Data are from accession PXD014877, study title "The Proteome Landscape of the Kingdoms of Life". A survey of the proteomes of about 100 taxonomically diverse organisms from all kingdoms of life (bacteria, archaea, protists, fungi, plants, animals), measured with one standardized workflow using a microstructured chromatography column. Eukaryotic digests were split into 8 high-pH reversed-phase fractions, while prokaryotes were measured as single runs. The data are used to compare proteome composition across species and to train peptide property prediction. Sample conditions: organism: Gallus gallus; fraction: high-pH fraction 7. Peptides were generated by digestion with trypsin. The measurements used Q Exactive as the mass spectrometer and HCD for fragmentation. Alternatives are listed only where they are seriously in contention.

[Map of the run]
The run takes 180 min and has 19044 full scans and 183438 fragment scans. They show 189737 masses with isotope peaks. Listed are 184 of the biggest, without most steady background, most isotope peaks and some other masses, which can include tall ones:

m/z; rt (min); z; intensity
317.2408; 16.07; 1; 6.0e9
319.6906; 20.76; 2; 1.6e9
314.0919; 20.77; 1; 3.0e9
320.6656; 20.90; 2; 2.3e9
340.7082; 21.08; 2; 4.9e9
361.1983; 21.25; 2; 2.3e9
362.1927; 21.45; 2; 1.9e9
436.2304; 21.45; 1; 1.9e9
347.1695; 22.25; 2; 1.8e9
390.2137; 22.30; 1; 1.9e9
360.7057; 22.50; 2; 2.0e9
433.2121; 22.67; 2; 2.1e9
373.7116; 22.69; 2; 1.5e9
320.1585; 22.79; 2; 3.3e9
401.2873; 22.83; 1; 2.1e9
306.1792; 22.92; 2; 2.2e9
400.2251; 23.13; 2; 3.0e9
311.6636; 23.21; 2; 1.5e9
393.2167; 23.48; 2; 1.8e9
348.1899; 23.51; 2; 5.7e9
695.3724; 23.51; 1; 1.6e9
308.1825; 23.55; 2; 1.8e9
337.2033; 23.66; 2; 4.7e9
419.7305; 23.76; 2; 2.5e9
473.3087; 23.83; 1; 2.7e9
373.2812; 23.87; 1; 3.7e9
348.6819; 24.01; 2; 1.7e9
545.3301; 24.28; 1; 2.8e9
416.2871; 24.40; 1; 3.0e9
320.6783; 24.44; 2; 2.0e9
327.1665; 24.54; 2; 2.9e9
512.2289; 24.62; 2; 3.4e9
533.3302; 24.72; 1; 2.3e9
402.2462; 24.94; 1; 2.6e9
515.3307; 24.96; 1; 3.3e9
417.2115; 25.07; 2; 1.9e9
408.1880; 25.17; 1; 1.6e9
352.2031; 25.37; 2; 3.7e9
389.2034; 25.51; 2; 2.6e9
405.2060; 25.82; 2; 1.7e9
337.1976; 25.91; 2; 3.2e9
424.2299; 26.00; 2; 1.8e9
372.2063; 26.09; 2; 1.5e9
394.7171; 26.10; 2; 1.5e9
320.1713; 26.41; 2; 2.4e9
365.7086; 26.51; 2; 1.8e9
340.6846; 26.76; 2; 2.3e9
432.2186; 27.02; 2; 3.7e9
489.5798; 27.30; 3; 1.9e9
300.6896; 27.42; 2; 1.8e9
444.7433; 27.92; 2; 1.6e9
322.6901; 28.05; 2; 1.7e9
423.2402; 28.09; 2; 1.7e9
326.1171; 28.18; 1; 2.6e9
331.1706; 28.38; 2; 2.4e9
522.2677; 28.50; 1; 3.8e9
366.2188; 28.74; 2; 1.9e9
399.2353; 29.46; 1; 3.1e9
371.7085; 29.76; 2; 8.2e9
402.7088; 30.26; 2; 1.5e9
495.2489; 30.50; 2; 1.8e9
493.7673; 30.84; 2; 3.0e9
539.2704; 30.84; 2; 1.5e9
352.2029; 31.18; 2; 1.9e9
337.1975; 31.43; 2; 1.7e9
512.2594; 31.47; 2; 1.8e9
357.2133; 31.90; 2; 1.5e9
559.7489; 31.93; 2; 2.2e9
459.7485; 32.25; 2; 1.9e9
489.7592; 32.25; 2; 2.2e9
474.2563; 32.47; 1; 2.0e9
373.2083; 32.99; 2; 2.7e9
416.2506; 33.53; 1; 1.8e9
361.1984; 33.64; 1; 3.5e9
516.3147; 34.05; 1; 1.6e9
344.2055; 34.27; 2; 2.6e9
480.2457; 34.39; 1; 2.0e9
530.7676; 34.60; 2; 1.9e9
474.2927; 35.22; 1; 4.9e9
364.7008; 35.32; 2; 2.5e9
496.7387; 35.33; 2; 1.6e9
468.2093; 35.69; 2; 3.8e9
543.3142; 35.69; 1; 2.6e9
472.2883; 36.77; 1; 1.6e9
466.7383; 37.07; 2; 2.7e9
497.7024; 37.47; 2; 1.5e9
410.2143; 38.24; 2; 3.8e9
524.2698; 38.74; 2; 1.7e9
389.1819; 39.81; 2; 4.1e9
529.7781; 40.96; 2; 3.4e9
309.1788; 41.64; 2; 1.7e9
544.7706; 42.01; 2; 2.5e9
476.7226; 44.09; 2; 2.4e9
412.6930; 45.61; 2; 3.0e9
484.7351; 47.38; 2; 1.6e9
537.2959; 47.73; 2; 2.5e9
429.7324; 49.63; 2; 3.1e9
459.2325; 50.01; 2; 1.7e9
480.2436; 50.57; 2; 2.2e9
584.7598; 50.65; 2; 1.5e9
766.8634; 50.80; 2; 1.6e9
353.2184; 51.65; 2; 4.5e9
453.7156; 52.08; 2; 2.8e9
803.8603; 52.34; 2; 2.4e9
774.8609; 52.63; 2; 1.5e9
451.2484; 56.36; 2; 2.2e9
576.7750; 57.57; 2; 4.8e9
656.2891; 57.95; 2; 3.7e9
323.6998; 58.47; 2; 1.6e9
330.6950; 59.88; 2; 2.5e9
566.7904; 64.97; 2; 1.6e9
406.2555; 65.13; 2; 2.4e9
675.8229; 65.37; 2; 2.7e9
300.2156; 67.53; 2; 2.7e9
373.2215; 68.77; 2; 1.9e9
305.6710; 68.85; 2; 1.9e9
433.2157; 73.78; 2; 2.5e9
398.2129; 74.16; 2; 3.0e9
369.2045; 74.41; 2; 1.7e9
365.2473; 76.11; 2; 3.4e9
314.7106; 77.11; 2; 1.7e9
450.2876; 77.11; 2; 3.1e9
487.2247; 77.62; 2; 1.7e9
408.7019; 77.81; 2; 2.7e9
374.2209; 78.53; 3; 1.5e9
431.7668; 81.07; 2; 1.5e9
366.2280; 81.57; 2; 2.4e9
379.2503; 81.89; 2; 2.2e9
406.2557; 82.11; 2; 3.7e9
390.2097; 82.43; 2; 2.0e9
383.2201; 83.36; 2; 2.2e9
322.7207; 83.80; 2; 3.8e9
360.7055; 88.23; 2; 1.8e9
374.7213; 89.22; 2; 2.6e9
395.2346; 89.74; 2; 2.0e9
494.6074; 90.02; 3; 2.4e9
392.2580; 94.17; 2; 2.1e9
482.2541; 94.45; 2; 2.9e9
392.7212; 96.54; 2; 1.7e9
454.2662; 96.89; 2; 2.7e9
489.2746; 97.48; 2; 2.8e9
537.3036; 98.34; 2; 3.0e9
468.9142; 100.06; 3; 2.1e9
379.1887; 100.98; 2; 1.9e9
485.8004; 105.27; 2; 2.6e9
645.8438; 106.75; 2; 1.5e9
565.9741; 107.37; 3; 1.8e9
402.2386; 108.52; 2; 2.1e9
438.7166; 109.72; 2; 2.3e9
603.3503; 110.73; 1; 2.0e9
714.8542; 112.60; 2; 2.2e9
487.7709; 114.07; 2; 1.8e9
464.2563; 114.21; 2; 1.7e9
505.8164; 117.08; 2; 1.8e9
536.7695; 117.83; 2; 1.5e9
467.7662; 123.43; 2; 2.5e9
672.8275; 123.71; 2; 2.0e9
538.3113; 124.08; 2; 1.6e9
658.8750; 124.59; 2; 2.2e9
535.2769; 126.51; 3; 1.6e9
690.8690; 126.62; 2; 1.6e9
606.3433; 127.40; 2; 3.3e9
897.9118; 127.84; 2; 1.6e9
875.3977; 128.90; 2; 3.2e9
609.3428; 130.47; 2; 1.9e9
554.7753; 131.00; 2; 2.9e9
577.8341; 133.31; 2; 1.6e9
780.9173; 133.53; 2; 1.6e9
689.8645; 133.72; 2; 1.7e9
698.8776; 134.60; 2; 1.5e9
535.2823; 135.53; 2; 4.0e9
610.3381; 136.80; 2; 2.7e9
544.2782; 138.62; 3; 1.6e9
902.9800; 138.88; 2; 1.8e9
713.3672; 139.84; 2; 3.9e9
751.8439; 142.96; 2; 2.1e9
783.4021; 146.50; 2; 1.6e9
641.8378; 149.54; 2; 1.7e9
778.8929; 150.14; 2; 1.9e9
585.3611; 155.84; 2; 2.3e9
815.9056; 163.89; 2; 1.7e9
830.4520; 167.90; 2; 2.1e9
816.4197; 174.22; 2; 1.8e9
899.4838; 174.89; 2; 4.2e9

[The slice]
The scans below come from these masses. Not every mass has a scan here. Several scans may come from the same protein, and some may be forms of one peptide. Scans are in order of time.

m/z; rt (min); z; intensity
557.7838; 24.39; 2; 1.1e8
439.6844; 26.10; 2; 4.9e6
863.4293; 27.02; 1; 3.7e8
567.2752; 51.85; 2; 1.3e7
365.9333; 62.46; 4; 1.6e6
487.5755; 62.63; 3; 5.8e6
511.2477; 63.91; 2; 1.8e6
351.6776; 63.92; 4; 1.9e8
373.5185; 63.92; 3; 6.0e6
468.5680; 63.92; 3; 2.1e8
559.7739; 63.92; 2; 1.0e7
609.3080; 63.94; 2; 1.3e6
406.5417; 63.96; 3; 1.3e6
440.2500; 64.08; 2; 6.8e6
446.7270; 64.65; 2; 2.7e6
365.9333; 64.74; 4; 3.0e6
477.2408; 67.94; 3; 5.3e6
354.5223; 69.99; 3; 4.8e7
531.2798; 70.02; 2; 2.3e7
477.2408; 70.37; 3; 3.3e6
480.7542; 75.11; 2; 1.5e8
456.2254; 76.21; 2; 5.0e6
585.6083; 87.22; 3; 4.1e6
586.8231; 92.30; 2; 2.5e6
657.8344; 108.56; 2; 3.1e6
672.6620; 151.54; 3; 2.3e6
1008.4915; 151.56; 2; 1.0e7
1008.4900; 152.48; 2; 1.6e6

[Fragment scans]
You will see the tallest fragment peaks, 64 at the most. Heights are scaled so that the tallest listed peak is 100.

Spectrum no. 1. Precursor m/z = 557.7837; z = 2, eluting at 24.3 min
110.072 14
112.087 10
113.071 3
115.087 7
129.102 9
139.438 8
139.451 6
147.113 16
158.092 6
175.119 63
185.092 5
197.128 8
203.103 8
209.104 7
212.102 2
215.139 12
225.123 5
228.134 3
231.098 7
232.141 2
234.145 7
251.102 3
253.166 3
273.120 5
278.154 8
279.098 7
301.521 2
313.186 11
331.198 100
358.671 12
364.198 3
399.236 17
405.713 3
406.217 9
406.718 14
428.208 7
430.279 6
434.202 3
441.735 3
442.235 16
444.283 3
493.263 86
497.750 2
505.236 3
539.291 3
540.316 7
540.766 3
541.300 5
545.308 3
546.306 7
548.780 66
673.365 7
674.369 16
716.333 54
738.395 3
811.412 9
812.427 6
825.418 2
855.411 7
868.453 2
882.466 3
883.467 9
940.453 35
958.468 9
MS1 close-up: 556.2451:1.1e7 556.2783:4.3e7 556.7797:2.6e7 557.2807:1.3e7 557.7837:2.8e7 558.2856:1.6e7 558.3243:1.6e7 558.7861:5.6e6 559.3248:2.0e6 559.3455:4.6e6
Fragment matches: no ion series assigned
Candidates, best first: not identified

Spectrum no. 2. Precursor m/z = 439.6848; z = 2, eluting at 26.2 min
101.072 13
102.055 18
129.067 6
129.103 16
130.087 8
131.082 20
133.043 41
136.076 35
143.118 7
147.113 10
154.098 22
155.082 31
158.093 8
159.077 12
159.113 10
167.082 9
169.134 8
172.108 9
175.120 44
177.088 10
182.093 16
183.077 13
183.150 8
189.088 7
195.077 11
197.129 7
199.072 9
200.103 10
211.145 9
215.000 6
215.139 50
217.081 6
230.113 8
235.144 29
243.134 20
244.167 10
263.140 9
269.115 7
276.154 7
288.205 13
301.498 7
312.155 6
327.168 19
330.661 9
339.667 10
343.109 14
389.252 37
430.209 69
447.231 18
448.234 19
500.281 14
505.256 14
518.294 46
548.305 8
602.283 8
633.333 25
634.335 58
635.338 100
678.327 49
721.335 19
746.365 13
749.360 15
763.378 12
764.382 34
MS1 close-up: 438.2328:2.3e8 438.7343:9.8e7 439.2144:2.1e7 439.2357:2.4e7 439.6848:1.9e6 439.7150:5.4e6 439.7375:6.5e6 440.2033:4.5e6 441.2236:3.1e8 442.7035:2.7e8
Fragment matches: no ion series assigned
Candidates, best first: none found

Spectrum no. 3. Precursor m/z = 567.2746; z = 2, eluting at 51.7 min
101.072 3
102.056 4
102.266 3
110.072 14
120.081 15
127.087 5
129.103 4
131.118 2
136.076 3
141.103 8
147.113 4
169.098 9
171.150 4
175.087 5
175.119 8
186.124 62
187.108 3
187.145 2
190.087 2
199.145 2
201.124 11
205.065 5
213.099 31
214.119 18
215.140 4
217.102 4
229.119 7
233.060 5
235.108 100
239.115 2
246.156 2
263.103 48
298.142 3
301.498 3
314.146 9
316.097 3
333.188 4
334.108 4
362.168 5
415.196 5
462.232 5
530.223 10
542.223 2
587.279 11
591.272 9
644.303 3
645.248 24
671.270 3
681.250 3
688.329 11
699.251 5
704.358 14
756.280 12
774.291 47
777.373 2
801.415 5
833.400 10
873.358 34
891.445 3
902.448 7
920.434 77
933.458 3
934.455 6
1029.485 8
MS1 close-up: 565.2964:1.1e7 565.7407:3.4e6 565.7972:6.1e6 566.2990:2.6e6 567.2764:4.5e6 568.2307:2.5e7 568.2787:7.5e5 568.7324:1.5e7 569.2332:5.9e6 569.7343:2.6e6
Fragment matches: [(175.119, "y1"), (246.156, "y2"), (333.188, "y3"), (462.232, "y4"), (591.272, "y5"), (704.358, "y6"), (833.400, "y7"), (920.434, "y8"), (214.119, "b2"), (186.124, "a2"), (102.056, "imm(E)")]
Candidates, best first:
- NVSELEESAR | 99%
Source protein: Golgin subfamily A member 1 (GOLGA1, A0A8V1AHG3)

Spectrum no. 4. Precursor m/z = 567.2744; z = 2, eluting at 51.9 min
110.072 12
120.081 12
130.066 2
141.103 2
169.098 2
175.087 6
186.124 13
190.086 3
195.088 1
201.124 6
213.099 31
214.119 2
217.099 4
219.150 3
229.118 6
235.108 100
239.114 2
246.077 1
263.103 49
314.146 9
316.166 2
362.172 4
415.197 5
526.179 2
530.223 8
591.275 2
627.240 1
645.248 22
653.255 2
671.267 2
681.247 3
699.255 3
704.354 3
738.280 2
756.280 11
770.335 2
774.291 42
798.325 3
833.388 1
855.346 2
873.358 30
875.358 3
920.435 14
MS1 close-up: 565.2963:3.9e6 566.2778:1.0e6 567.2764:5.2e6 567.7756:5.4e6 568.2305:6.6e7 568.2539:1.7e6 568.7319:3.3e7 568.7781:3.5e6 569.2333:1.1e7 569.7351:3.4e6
Same precursor as scan 3 and at about the same time. Shared peaks include scan 3's b2, y5, y6 and y8.
Fragment matches: [(591.275, "y5"), (704.354, "y6"), (920.435, "y8"), (214.119, "b2"), (316.166, "y3-NH3"), (186.124, "a2")]
Candidates, best first:
- NVSELEESAR | 90%
Source protein: Golgin subfamily A member 1 (GOLGA1, A0A8V1AHG3)

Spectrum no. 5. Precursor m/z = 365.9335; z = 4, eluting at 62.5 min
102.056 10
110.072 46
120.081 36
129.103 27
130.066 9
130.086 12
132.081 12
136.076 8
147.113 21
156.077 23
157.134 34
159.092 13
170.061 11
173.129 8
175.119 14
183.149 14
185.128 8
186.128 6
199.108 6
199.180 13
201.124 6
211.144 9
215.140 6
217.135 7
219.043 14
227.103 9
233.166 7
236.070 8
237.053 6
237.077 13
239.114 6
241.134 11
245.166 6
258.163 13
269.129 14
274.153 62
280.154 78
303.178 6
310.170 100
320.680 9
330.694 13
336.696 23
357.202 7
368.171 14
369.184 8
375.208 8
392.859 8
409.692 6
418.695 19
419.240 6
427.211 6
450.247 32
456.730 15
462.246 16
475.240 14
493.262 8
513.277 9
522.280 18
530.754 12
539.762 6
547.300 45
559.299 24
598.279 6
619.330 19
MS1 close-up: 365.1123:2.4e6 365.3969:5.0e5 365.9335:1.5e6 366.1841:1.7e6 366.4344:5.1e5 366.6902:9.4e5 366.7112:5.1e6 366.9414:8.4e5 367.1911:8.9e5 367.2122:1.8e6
Fragment matches: [(147.113, "y1"), (598.279, "y4"), (368.171, "y5++"), (418.695, "y6++"), (475.240, "y7++"), (539.762, "y8++"), (129.103, "y1-H2O"), (130.086, "y1-NH3"), (409.692, "y6-H2O++"), (530.754, "y8-H2O++"), (258.163, "a2"), (102.056, "imm(E)"), (110.072, "imm(H)"), (159.092, "imm(W)")]
Candidates, best first:
- WVPEITHH(+57.02)C(+57.02)PK | 70%
Source protein: Cell division control protein 42 homolog (CDC42, Q90694), if the peptide is right

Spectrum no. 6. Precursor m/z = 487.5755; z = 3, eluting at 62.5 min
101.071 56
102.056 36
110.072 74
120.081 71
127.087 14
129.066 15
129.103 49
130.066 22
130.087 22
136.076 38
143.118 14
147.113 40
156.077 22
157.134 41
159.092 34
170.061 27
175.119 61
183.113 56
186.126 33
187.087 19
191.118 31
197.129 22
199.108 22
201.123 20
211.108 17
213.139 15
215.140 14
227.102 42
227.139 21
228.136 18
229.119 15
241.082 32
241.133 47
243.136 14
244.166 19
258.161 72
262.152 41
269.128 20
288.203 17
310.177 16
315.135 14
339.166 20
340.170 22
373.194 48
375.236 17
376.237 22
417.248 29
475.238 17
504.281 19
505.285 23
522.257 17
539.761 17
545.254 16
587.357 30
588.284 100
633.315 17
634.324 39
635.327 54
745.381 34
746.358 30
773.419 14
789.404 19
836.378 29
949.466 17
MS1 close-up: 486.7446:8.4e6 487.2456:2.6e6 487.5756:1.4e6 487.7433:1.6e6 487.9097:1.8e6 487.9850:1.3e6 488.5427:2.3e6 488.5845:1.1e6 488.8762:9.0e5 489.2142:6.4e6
Fragment matches: [(147.113, "y1"), (244.166, "y2"), (836.378, "y6"), (949.466, "y7"), (475.238, "y7++"), (539.761, "y8++"), (588.284, "y9++"), (129.103, "y1-H2O"), (130.087, "y1-NH3"), (227.139, "y2-NH3"), (258.161, "a2"), (102.056, "imm(E)"), (110.072, "imm(H)"), (159.092, "imm(W)")]
Candidates, best first:
- WVPEITH(+57.02)HC(+57.02)PK | 35%
- WVPEITHH(+57.02)C(+57.02)PK | 35%
Source protein: Cell division control protein 42 homolog (CDC42, Q90694), if the peptide is right

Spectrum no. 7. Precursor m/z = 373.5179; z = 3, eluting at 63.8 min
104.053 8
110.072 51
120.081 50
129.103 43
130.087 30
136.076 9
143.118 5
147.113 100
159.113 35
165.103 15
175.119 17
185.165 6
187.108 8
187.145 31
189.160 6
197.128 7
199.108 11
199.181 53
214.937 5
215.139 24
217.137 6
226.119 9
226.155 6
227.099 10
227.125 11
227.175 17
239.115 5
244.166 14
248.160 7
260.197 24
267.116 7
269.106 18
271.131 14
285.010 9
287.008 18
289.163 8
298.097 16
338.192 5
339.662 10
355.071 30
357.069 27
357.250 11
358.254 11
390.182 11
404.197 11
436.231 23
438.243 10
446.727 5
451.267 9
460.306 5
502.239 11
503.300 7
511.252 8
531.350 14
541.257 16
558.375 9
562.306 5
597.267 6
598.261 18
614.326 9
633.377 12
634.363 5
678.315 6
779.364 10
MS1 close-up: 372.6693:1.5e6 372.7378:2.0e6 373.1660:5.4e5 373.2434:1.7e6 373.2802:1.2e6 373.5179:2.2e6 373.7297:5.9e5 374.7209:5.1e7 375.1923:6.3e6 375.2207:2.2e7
Fragment matches: [(147.113, "y1"), (244.166, "y2"), (404.197, "y3"), (541.257, "y4"), (271.131, "y4++"), (678.315, "y5"), (339.662, "y5++"), (779.364, "y6"), (390.182, "y6++"), (446.727, "y7++"), (511.252, "y8++"), (129.103, "y1-H2O"), (130.087, "y1-NH3"), (226.155, "y2-H2O"), (502.239, "y8-H2O++"), (199.108, "a2"), (110.072, "imm(H)")]
Candidates, best first:
- PEITHHC(+57.02)PK | 99%
Source protein: Cell division control protein 42 homolog (CDC42, Q90694)

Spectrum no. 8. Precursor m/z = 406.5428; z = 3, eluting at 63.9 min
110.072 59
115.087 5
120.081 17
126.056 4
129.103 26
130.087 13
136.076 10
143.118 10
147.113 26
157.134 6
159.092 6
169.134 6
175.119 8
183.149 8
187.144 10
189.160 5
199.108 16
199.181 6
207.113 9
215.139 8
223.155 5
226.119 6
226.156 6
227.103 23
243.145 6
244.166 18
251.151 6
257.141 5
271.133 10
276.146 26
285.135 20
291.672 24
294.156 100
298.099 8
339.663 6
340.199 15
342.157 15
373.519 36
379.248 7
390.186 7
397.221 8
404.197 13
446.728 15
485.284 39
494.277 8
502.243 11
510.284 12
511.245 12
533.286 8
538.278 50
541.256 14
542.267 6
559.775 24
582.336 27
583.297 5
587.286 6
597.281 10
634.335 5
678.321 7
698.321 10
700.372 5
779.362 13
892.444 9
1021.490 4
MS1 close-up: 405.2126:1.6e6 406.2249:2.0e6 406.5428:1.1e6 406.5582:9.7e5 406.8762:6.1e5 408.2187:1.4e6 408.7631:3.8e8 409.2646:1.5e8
Relative to scan 7, the neutral mass is about 99.07 Da heavier. Recurring here: that scan's y4, y4++, y5, y5++, y6, y6++, y7++ and y8++.
Fragment matches: [(147.113, "y1"), (244.166, "y2"), (404.197, "y3"), (541.256, "y4"), (271.133, "y4++"), (678.321, "y5"), (339.663, "y5++"), (779.362, "y6"), (390.186, "y6++"), (892.444, "y7"), (446.728, "y7++"), (1021.490, "y8"), (511.245, "y8++"), (559.775, "y9++"), (373.519, "y9+++"), (129.103, "y1-H2O"), (130.087, "y1-NH3"), (226.156, "y2-H2O"), (502.243, "y8-H2O++"), (169.134, "a2"), (110.072, "imm(H)")]
Candidates, best first:
- VPEITHHC(+57.02)PK | 99%
Source protein: Cell division control protein 42 homolog (CDC42, Q90694)

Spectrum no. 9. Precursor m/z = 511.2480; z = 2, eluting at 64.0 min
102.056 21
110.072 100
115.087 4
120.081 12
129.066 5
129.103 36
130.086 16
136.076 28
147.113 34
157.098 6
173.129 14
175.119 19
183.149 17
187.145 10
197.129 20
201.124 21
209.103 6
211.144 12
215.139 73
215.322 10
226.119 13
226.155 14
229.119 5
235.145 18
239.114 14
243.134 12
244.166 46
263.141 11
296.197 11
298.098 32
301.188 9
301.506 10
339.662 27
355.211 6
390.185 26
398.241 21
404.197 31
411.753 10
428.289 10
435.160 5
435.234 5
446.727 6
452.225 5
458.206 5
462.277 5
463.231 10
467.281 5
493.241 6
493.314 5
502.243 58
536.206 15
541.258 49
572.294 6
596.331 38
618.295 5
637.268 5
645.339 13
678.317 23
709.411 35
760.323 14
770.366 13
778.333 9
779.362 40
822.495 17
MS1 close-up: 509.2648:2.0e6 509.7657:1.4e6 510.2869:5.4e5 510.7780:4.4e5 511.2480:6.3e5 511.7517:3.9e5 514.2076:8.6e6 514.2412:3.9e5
Compared with scan 7, this peptide measures about 97.05 Da lighter. The two peak together, so the shorter may have broken off the longer in the ion source. Shared peaks include scan 7's y2, y3, y4, y5, y5++, y6, y6++ and y7++.
Fragment matches: [(147.113, "y1"), (244.166, "y2"), (404.197, "y3"), (541.258, "y4"), (678.317, "y5"), (339.662, "y5++"), (779.362, "y6"), (390.185, "y6++"), (446.727, "y7++"), (243.134, "b2"), (618.295, "b5"), (778.333, "b6"), (129.103, "y1-H2O"), (130.086, "y1-NH3"), (226.155, "y2-H2O"), (463.231, "b4-H2O"), (760.323, "b6-H2O"), (102.056, "a1"), (215.139, "a2"), (502.243, "precursor-H2O++"), (239.114, "internal-TH"), (298.098, "internal-HC(+57.02)"), (435.160, "internal-HHC(+57.02)"), (536.206, "internal-THHC(+57.02)"), (110.072, "imm(H)")]
Candidates, best first:
- EITHHC(+57.02)PK | 99%
Source protein: Cell division control protein 42 homolog (CDC42, Q90694)

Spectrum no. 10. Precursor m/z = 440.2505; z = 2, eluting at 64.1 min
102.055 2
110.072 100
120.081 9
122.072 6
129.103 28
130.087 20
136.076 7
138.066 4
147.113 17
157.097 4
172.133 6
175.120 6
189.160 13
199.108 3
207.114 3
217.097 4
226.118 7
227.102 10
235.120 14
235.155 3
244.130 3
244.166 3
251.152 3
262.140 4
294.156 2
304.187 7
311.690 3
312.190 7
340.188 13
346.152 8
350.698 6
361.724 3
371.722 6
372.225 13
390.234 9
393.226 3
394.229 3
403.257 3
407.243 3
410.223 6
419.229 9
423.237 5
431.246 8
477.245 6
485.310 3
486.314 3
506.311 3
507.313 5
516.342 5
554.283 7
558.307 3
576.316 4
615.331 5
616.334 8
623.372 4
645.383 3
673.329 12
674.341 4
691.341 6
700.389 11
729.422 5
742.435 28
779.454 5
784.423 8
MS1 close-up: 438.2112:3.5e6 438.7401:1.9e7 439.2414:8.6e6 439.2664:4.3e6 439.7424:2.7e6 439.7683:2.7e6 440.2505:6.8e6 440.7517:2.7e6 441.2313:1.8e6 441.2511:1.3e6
Fragment matches: [(304.187, "y3"), (403.257, "y4"), (516.342, "y5"), (645.383, "y6"), (742.435, "y7"), (235.120, "b2"), (477.245, "b4"), (576.316, "b5"), (102.055, "y1-H2O"), (346.152, "b3-H2O"), (558.307, "b5-H2O"), (371.722, "b7-H2O++"), (431.246, "precursor-H2O++"), (340.188, "internal-PEI"), (110.072, "imm(H)")]
Candidates, best first:
- HPEIVIAT | 98%
Source protein: ATP-dependent RNA helicase DDX24 (Ddx24, Q9ESV0, Mus musculus)

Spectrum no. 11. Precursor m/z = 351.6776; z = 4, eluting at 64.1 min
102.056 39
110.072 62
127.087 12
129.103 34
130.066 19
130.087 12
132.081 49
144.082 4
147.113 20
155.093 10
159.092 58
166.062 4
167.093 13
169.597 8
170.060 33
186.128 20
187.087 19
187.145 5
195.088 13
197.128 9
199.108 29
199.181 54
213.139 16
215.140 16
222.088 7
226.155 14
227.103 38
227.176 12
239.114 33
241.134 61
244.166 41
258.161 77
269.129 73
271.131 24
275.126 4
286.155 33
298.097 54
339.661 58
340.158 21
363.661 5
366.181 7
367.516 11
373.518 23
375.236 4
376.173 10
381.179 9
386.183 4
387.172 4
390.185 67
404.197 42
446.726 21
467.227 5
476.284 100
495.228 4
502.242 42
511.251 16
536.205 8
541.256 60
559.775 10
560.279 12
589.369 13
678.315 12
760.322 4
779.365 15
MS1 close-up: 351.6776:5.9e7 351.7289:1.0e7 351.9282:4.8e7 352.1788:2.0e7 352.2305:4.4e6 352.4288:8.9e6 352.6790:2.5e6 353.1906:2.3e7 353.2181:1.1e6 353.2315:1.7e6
Compared with scan 8, the neutral mass is about 186.07 Da heavier. Recurring here: scan 8's y5, y5++, y6, y6++, y7++, y8++, y9++ and y9+++.
Fragment matches: [(147.113, "y1"), (244.166, "y2"), (404.197, "y3"), (541.256, "y4"), (271.131, "y4++"), (678.315, "y5"), (339.661, "y5++"), (779.365, "y6"), (390.185, "y6++"), (446.726, "y7++"), (511.251, "y8++"), (559.775, "y9++"), (373.518, "y9+++"), (286.155, "b2"), (129.103, "y1-H2O"), (130.087, "y1-NH3"), (226.155, "y2-H2O"), (386.183, "y3-H2O"), (387.172, "y3-NH3"), (381.179, "y6-H2O++"), (502.242, "y8-H2O++"), (258.161, "a2"), (187.145, "internal-IT-CO"), (197.128, "internal-VP"), (199.108, "internal-PE-CO"), (215.140, "internal-IT"), (227.103, "internal-PE"), (239.114, "internal-TH"), (275.126, "internal-HH"), (298.097, "internal-HC(+57.02)"), (376.173, "internal-THH"), (536.205, "internal-THHC(+57.02)"), (102.056, "imm(E)"), (110.072, "imm(H)"), (159.092, "imm(W)"), (560.279, "y9++ 13C")]
Candidates, best first:
- WVPEITHHC(+57.02)PK | 99%
Source protein: Cell division control protein 42 homolog (CDC42, Q90694)

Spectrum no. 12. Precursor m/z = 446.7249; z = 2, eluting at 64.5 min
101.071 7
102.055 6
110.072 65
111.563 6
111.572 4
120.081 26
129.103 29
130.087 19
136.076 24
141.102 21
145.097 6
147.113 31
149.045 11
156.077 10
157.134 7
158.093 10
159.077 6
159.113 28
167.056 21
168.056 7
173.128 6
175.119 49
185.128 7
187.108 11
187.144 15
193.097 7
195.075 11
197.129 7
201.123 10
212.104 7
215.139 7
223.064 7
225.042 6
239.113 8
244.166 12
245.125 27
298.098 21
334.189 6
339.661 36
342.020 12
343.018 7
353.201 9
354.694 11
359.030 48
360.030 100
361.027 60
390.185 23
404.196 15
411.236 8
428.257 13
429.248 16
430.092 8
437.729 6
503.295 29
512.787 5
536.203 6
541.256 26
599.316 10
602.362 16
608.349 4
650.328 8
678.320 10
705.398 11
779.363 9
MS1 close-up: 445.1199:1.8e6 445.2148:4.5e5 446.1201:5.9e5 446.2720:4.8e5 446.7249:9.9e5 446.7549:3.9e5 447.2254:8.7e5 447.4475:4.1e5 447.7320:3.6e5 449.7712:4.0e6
Relative to scan 9, the neutral mass is about 129.05 Da lighter. Recurring here: that scan's y1, y2, y3, y4, y5, y5++, y6 and y6++.
Fragment matches: [(147.113, "y1"), (244.166, "y2"), (404.196, "y3"), (541.256, "y4"), (678.320, "y5"), (339.661, "y5++"), (779.363, "y6"), (390.185, "y6++"), (215.139, "b2"), (129.103, "y1-H2O"), (130.087, "y1-NH3"), (197.129, "b2-H2O"), (334.189, "b3-H2O"), (187.144, "a2"), (536.203, "internal-THHC(+57.02)"), (110.072, "imm(H)")]
Candidates, best first:
- ITHHC(+57.02)PK | 99%
Source protein: Cell division control protein 42 homolog (CDC42, Q90694)

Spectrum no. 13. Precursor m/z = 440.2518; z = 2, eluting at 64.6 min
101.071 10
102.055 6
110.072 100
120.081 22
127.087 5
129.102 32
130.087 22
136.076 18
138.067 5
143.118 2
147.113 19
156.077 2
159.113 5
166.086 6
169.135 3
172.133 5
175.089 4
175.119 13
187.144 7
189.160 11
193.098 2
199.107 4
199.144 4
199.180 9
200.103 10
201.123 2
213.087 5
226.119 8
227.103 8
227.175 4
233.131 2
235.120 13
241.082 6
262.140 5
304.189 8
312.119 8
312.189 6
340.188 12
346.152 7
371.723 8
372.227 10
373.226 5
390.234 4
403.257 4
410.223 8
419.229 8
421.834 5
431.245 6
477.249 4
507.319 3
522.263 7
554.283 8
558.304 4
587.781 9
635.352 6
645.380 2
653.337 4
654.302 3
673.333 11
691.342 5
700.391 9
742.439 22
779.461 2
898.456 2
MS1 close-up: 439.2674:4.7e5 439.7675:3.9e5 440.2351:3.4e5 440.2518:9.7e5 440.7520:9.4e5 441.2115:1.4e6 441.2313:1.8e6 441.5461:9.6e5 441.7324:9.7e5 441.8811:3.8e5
The same precursor as scan 10. Shared peaks include that scan's b2, b4, y3, y4, y6 and y7.
Fragment matches: [(304.189, "y3"), (403.257, "y4"), (645.380, "y6"), (742.439, "y7"), (235.120, "b2"), (477.249, "b4"), (102.055, "y1-H2O"), (346.152, "b3-H2O"), (558.304, "b5-H2O"), (371.723, "b7-H2O++"), (431.245, "precursor-H2O++"), (340.188, "internal-PEI"), (110.072, "imm(H)")]
Candidates, best first:
- HPEIVIAT | 70%
- HPEIQKK | 25%
Source protein: ATP-dependent RNA helicase DDX24 (Ddx24, Q9ESV0, Mus musculus), if the peptide is right

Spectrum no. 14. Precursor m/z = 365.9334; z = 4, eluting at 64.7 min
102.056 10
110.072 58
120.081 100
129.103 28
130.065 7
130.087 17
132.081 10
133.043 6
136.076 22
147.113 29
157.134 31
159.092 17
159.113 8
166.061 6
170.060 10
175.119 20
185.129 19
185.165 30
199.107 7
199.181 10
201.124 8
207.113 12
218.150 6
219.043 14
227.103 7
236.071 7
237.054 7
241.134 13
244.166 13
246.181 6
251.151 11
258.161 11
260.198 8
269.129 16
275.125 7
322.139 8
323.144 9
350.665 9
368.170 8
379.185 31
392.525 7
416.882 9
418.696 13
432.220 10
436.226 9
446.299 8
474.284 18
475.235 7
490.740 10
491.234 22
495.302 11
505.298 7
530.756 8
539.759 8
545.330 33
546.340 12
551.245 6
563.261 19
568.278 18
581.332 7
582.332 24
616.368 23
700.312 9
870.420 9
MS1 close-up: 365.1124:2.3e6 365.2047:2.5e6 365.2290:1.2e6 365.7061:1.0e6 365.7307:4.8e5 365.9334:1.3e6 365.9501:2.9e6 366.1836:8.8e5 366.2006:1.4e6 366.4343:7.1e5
Fragment matches: [(147.113, "y1"), (244.166, "y2"), (368.170, "y5++"), (418.696, "y6++"), (475.235, "y7++"), (539.759, "y8++"), (392.525, "y9+++"), (432.220, "b7++"), (129.103, "y1-H2O"), (130.087, "y1-NH3"), (530.756, "y8-H2O++"), (258.161, "a2"), (102.056, "imm(E)"), (110.072, "imm(H)"), (133.043, "imm(C(cam))"), (159.092, "imm(W)")]
Candidates, best first:
- WVPEITHH(+57.02)C(+57.02)PK | 40%
- WVPEITH(+57.02)HC(+57.02)PK | 35%
Source protein: Cell division control protein 42 homolog (CDC42, Q90694), if the peptide is right

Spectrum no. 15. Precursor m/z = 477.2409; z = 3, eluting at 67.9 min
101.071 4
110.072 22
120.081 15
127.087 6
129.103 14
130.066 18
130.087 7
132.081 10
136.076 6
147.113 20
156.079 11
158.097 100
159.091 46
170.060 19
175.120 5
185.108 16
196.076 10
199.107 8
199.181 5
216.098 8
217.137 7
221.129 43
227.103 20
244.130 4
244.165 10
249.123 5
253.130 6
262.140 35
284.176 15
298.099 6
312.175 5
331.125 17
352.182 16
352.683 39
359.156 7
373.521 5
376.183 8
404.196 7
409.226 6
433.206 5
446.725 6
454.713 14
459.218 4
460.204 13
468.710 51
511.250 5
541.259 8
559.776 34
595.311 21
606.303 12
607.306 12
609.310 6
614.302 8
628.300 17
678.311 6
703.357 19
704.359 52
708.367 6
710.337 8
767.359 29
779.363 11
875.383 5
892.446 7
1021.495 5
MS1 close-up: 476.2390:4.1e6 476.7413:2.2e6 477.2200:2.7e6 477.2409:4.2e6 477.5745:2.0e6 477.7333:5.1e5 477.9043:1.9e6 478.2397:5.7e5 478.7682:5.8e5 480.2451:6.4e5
Against scan 11, this peptide measures about 26.02 Da heavier. The peaks in common include scan 11's y3, y4, y5, y6, y7++, y8++, y9++ and y9+++. Shifted by that mass: scan 11's b2 to 312.175.
Fragment matches: [(147.113, "y1"), (244.165, "y2"), (404.196, "y3"), (541.259, "y4"), (678.311, "y5"), (779.363, "y6"), (892.446, "y7"), (446.725, "y7++"), (1021.495, "y8"), (511.250, "y8++"), (559.776, "y9++"), (373.521, "y9+++"), (609.310, "y10++"), (312.175, "b2"), (409.226, "b3"), (129.103, "y1-H2O"), (130.087, "y1-NH3"), (185.108, "a1"), (284.176, "a2"), (110.072, "imm(H)"), (159.091, "imm(W)")]
Candidates, best first:
- (+26.02)-WVPEITHHC(+57.02)PK | 80%
Source protein: Cell division control protein 42 homolog (CDC42, Q90694), if the peptide is right

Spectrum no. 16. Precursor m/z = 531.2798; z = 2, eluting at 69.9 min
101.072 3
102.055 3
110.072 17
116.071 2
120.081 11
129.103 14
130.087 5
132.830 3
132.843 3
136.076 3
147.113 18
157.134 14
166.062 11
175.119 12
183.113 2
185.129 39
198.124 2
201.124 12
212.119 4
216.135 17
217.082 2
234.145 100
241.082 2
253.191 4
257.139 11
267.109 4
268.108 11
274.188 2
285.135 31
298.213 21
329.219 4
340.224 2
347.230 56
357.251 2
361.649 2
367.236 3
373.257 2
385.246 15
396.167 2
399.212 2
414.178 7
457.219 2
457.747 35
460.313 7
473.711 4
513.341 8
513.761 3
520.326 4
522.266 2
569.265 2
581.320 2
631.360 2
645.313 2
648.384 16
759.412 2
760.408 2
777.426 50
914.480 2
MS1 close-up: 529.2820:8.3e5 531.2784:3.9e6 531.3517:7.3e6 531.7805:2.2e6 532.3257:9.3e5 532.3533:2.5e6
Fragment matches: [(175.119, "y1"), (274.188, "y2"), (373.257, "y3"), (520.326, "y4"), (648.384, "y5"), (777.426, "y6"), (914.480, "y7"), (457.747, "y7++"), (285.135, "b2"), (414.178, "b3"), (631.360, "y5-NH3"), (759.412, "y6-H2O"), (760.408, "y6-NH3"), (396.167, "b3-H2O"), (257.139, "a2"), (101.072, "imm(Q)"), (102.055, "imm(E)"), (110.072, "imm(H)"), (120.081, "imm(F)")]
Candidates, best first:
- FHEQFVVR | 99%
Source protein: Fragile X messenger ribonucleoprotein 1 (FMR1, A0A8V0Z2R0)

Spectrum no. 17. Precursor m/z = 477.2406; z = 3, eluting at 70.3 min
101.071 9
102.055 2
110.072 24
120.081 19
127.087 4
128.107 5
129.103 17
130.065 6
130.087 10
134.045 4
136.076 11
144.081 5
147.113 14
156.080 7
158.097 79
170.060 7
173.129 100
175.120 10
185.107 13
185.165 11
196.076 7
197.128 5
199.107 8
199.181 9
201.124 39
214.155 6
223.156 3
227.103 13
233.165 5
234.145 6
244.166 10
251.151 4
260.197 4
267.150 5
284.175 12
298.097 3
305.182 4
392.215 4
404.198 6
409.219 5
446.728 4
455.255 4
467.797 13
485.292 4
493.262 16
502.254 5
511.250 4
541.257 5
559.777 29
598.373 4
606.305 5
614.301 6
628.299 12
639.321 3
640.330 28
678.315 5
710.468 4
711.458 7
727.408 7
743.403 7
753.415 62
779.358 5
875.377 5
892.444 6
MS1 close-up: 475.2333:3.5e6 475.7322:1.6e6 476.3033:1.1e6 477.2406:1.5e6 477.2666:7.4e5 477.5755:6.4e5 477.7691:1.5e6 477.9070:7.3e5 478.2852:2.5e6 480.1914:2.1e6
Relative to scan 11, the neutral mass is about 26.02 Da heavier. Recurring here: that scan's y2, y3, y4, y5, y6, y7++, y8++ and y9++.
Fragment matches: [(147.113, "y1"), (244.166, "y2"), (404.198, "y3"), (541.257, "y4"), (678.315, "y5"), (779.358, "y6"), (892.444, "y7"), (446.728, "y7++"), (511.250, "y8++"), (559.777, "y9++"), (409.219, "b3"), (129.103, "y1-H2O"), (130.087, "y1-NH3"), (185.107, "a1"), (284.175, "a2"), (102.055, "imm(E)"), (110.072, "imm(H)")]
Candidates, best first:
- (+26.02)-WVPEITHHC(+57.02)PK | 85%
Source protein: Cell division control protein 42 homolog (CDC42, Q90694)

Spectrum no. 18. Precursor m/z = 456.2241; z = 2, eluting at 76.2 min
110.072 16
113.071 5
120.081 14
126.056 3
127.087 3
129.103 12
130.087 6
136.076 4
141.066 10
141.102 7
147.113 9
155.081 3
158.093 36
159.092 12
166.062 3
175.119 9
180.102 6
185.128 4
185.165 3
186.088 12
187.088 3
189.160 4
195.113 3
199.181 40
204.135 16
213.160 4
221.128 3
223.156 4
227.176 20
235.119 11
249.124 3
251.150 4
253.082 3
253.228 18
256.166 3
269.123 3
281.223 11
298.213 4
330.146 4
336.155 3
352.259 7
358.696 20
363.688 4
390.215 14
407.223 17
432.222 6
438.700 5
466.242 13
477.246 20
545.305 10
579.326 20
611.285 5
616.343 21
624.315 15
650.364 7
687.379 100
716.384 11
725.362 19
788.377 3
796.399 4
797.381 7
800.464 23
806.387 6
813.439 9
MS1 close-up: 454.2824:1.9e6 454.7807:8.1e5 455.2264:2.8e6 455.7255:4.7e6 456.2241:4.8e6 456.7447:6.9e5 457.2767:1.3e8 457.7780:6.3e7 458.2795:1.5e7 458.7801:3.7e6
Fragment matches: [(147.113, "y1"), (204.135, "y2"), (390.215, "y3"), (477.246, "y4"), (624.315, "y5"), (725.362, "y6"), (796.399, "y7"), (186.088, "b2"), (129.103, "y1-H2O"), (130.087, "y1-NH3"), (269.123, "b3-H2O"), (158.093, "a2"), (336.155, "internal-TFS"), (120.081, "imm(F)"), (159.092, "imm(W)")]
Candidates, best first:
- NATFSWGK picked at isotope +1 | 99%
Source protein: ATP binding cassette subfamily C member 3 (ABCC3, F1NM51)

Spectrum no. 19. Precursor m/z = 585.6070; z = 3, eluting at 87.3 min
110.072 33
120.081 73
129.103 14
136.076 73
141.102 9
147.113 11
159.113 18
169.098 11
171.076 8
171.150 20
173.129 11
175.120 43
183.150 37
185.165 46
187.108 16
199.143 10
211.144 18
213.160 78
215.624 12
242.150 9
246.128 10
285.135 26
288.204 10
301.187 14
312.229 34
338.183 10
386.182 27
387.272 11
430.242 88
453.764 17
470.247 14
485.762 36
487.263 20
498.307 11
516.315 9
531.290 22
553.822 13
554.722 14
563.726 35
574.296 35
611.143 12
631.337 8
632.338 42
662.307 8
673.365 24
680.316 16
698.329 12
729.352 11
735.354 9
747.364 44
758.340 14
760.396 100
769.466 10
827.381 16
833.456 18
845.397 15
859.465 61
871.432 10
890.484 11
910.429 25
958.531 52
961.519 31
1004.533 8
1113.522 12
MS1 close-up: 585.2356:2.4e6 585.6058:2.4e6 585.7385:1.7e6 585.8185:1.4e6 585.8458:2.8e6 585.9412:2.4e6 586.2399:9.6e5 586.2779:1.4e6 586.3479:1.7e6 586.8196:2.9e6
Fragment matches: [(175.120, "y1"), (430.242, "y4"), (215.624, "y4++"), (531.290, "y5"), (632.338, "y6"), (747.364, "y7"), (910.429, "y8"), (285.135, "b2"), (386.182, "b3"), (698.329, "b6"), (845.397, "b7"), (729.352, "y7-H2O"), (680.316, "b6-H2O"), (827.381, "b7-H2O"), (110.072, "imm(H)"), (120.081, "imm(F)"), (136.076, "imm(Y)")]
Candidates, best first:
- FHTPQSFYDTTPTGR | 99%
Source protein: ATP binding cassette subfamily C member 3 (ABCC3, F1NM51)

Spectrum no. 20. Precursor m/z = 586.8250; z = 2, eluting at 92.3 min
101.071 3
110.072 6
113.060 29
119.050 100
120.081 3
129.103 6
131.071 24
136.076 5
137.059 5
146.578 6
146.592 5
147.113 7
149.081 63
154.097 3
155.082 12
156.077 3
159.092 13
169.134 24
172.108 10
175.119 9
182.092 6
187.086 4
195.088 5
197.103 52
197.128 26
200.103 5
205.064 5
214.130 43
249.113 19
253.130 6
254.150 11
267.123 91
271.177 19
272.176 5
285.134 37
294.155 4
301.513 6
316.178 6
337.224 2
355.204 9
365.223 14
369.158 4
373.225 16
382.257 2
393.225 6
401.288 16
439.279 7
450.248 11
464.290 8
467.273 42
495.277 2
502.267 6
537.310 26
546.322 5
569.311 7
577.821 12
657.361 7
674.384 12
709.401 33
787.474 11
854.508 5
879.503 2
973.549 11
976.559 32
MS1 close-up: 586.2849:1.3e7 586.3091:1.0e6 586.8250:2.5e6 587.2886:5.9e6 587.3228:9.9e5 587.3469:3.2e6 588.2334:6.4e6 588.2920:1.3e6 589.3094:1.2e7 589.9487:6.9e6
Fragment matches: [(147.113, "y1"), (546.322, "y5"), (674.384, "y6"), (787.474, "y7"), (973.549, "y8"), (200.103, "b2"), (129.103, "y1-H2O"), (657.361, "y6-NH3"), (182.092, "b2-H2O"), (369.158, "b3-NH3"), (101.071, "a1"), (172.108, "a2"), (577.821, "precursor-H2O++"), (159.092, "imm(W)")]
Candidates, best first:
- QAWIQNATLK | 80%
Source protein: ATP binding cassette subfamily C member 3 (ABCC3, F1NM51), if the peptide is right

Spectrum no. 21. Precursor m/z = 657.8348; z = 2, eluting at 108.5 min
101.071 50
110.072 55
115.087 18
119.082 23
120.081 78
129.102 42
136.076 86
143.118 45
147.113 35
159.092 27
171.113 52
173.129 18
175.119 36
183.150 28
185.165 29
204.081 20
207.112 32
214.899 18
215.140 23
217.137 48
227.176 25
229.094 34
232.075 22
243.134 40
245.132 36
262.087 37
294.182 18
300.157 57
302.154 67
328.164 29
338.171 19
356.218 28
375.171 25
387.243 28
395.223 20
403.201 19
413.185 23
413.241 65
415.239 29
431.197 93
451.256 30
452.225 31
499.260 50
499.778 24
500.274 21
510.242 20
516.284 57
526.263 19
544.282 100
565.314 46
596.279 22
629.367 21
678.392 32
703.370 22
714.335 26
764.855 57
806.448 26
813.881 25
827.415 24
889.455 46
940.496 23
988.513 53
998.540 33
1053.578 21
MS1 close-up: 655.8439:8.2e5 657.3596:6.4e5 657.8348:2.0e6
Fragment matches: [(147.113, "y1"), (714.335, "y6"), (827.415, "y7"), (940.496, "y8"), (1053.578, "y9"), (262.087, "b2"), (375.171, "b3"), (129.102, "y1-H2O"), (136.076, "imm(Y)")]
Candidates, best first:
- TC(+57.02)LLISYTTN(+0.98)K | 75%
Source protein: Cell division control protein 42 homolog (CDC42, Q90694) (or a close relative), if the peptide is right

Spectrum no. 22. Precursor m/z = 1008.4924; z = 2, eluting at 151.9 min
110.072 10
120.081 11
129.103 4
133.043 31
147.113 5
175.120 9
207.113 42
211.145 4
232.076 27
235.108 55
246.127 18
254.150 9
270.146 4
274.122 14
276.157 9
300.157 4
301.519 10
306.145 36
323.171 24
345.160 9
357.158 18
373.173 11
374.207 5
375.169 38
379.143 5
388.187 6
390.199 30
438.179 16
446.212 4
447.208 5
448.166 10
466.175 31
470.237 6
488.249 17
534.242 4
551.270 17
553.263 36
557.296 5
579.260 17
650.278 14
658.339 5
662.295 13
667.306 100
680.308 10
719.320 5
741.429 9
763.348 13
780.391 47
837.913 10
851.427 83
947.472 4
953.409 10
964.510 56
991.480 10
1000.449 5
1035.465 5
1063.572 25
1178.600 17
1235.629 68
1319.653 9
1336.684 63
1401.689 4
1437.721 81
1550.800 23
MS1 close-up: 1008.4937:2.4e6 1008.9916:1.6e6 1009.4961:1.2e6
Fragment matches: [(147.113, "y1"), (276.157, "y2"), (390.199, "y3"), (553.263, "y4"), (667.306, "y5"), (780.391, "y6"), (851.427, "y7"), (964.510, "y8"), (1063.572, "y9"), (1178.600, "y10"), (1235.629, "y11"), (1336.684, "y12"), (1437.721, "y13"), (1550.800, "y14"), (235.108, "b2"), (306.145, "b3"), (466.175, "b4"), (579.260, "b5"), (680.308, "b6"), (953.409, "b9"), (129.103, "y1-H2O"), (373.173, "y3-NH3"), (650.278, "y5-NH3"), (1319.653, "y12-NH3"), (448.166, "b4-H2O"), (662.295, "b6-H2O"), (763.348, "b7-H2O"), (207.113, "a2"), (438.179, "a4"), (232.076, "internal-AC(+57.02)"), (246.127, "internal-C(+57.02)L-CO"), (274.122, "internal-C(+57.02)L"), (345.160, "internal-AC(+57.02)L"), (357.158, "internal-C(+57.02)LT-H2O"), (375.169, "internal-C(+57.02)LT"), (379.143, "internal-FAC(+57.02)"), (120.081, "imm(F)"), (133.043, "imm(C(cam))")]
Candidates, best first:
- SFAC(+57.02)LTTGDVIAINYNEK | 99%
Source protein: Ubiquitin recognition factor in ER-associated degradation protein 1 (UFD1, A0A8V0ZZT4)

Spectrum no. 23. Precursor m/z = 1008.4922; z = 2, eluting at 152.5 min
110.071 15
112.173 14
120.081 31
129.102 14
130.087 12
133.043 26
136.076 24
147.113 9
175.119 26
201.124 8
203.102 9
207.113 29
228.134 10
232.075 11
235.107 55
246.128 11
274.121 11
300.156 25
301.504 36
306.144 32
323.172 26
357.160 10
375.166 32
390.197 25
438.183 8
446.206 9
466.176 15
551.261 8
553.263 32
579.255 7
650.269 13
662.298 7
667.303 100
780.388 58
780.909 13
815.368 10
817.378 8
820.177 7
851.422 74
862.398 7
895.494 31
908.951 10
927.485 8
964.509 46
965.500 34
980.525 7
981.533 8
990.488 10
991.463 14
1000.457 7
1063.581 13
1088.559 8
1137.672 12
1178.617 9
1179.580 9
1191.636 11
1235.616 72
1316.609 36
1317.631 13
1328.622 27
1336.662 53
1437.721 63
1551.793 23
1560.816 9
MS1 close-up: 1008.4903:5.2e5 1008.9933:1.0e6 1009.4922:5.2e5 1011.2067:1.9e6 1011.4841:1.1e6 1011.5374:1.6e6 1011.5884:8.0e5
The same precursor as scan 22. Recurring here: scan 22's y6, y7, y8, y9, y10, y11, y12 and y13.
Fragment matches: [(147.113, "y1"), (390.197, "y3"), (553.263, "y4"), (667.303, "y5"), (780.388, "y6"), (851.422, "y7"), (964.509, "y8"), (1063.581, "y9"), (1178.617, "y10"), (1235.616, "y11"), (1336.662, "y12"), (1437.721, "y13"), (235.107, "b2"), (306.144, "b3"), (466.176, "b4"), (579.255, "b5"), (129.102, "y1-H2O"), (130.087, "y1-NH3"), (650.269, "y5-NH3"), (662.298, "b6-H2O"), (207.113, "a2"), (551.261, "a5"), (203.102, "internal-TT"), (228.134, "internal-IN"), (232.075, "internal-AC(+57.02)"), (246.128, "internal-C(+57.02)L-CO"), (274.121, "internal-C(+57.02)L"), (357.160, "internal-C(+57.02)LT-H2O"), (375.166, "internal-C(+57.02)LT"), (446.206, "internal-AC(+57.02)LT"), (120.081, "imm(F)"), (133.043, "imm(C(cam))"), (136.076, "imm(Y)")]
Candidates, best first:
- SFAC(+57.02)LTTGDVIAINYNEK | 99%
Source protein: Ubiquitin recognition factor in ER-associated degradation protein 1 (UFD1, A0A8V0ZZT4)

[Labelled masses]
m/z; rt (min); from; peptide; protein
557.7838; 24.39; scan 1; no label; -
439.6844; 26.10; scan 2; no label; -
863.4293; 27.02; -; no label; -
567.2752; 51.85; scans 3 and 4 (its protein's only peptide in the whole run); NVSELEESAR; GOLGA1 (rests on one peptide)
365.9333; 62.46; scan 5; WVPEITHH(+57.02)C(+57.02)PK (uncertain); CDC42, if the peptide is right
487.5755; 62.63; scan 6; WVPEITH(+57.02)HC(+57.02)PK (only a guess); CDC42, if the peptide is right
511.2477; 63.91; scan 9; EITHHC(+57.02)PK; CDC42
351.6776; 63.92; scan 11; WVPEITHHC(+57.02)PK; CDC42
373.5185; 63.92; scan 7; PEITHHC(+57.02)PK; CDC42
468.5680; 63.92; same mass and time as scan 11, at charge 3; WVPEITHHC(+57.02)PK; CDC42
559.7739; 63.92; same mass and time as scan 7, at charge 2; PEITHHC(+57.02)PK; CDC42
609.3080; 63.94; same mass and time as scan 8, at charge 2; VPEITHHC(+57.02)PK; CDC42
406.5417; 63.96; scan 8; VPEITHHC(+57.02)PK; CDC42
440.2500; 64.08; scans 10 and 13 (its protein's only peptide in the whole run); HPEIVIAT; Ddx24 (rests on one peptide)
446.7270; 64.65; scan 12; ITHHC(+57.02)PK; CDC42
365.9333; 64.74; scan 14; WVPEITHH(+57.02)C(+57.02)PK (only a guess); CDC42, if the peptide is right
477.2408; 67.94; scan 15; (+26.02)-WVPEITHHC(+57.02)PK (uncertain); CDC42, if the peptide is right
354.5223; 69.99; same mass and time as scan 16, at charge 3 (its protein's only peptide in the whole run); FHEQFVVR; FMR1 (rests on one peptide)
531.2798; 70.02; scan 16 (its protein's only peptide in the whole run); FHEQFVVR; FMR1 (rests on one peptide)
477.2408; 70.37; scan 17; (+26.02)-WVPEITHHC(+57.02)PK; CDC42
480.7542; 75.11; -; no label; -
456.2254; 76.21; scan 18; NATFSWGK picked at isotope +1; ABCC3
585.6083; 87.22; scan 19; FHTPQSFYDTTPTGR; ABCC3
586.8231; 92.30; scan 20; QAWIQNATLK (uncertain); ABCC3, if the peptide is right
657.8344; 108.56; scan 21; TC(+57.02)LLISYTTN(+0.98)K (uncertain); CDC42 (or a close relative), if the peptide is right
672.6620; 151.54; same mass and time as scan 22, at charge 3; SFAC(+57.02)LTTGDVIAINYNEK; UFD1
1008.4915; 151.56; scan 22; SFAC(+57.02)LTTGDVIAINYNEK; UFD1
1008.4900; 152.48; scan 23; SFAC(+57.02)LTTGDVIAINYNEK; UFD1

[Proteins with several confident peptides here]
- Scans 7, 8, 9, 11, 12 and 17: 5 peptides of Cell division control protein 42 homolog (CDC42, Q90694). These scans cover residues 97-107 of its 191 residues. Scans 5, 6, 14, 15 and 21 may belong here too.
- Scans 18 and 19: 2 peptides of ATP binding cassette subfamily C member 3 (ABCC3, F1NM51). These scans cover residues 635-642 and 1055-1069 of its 1529 residues. Scan 20 may belong here too.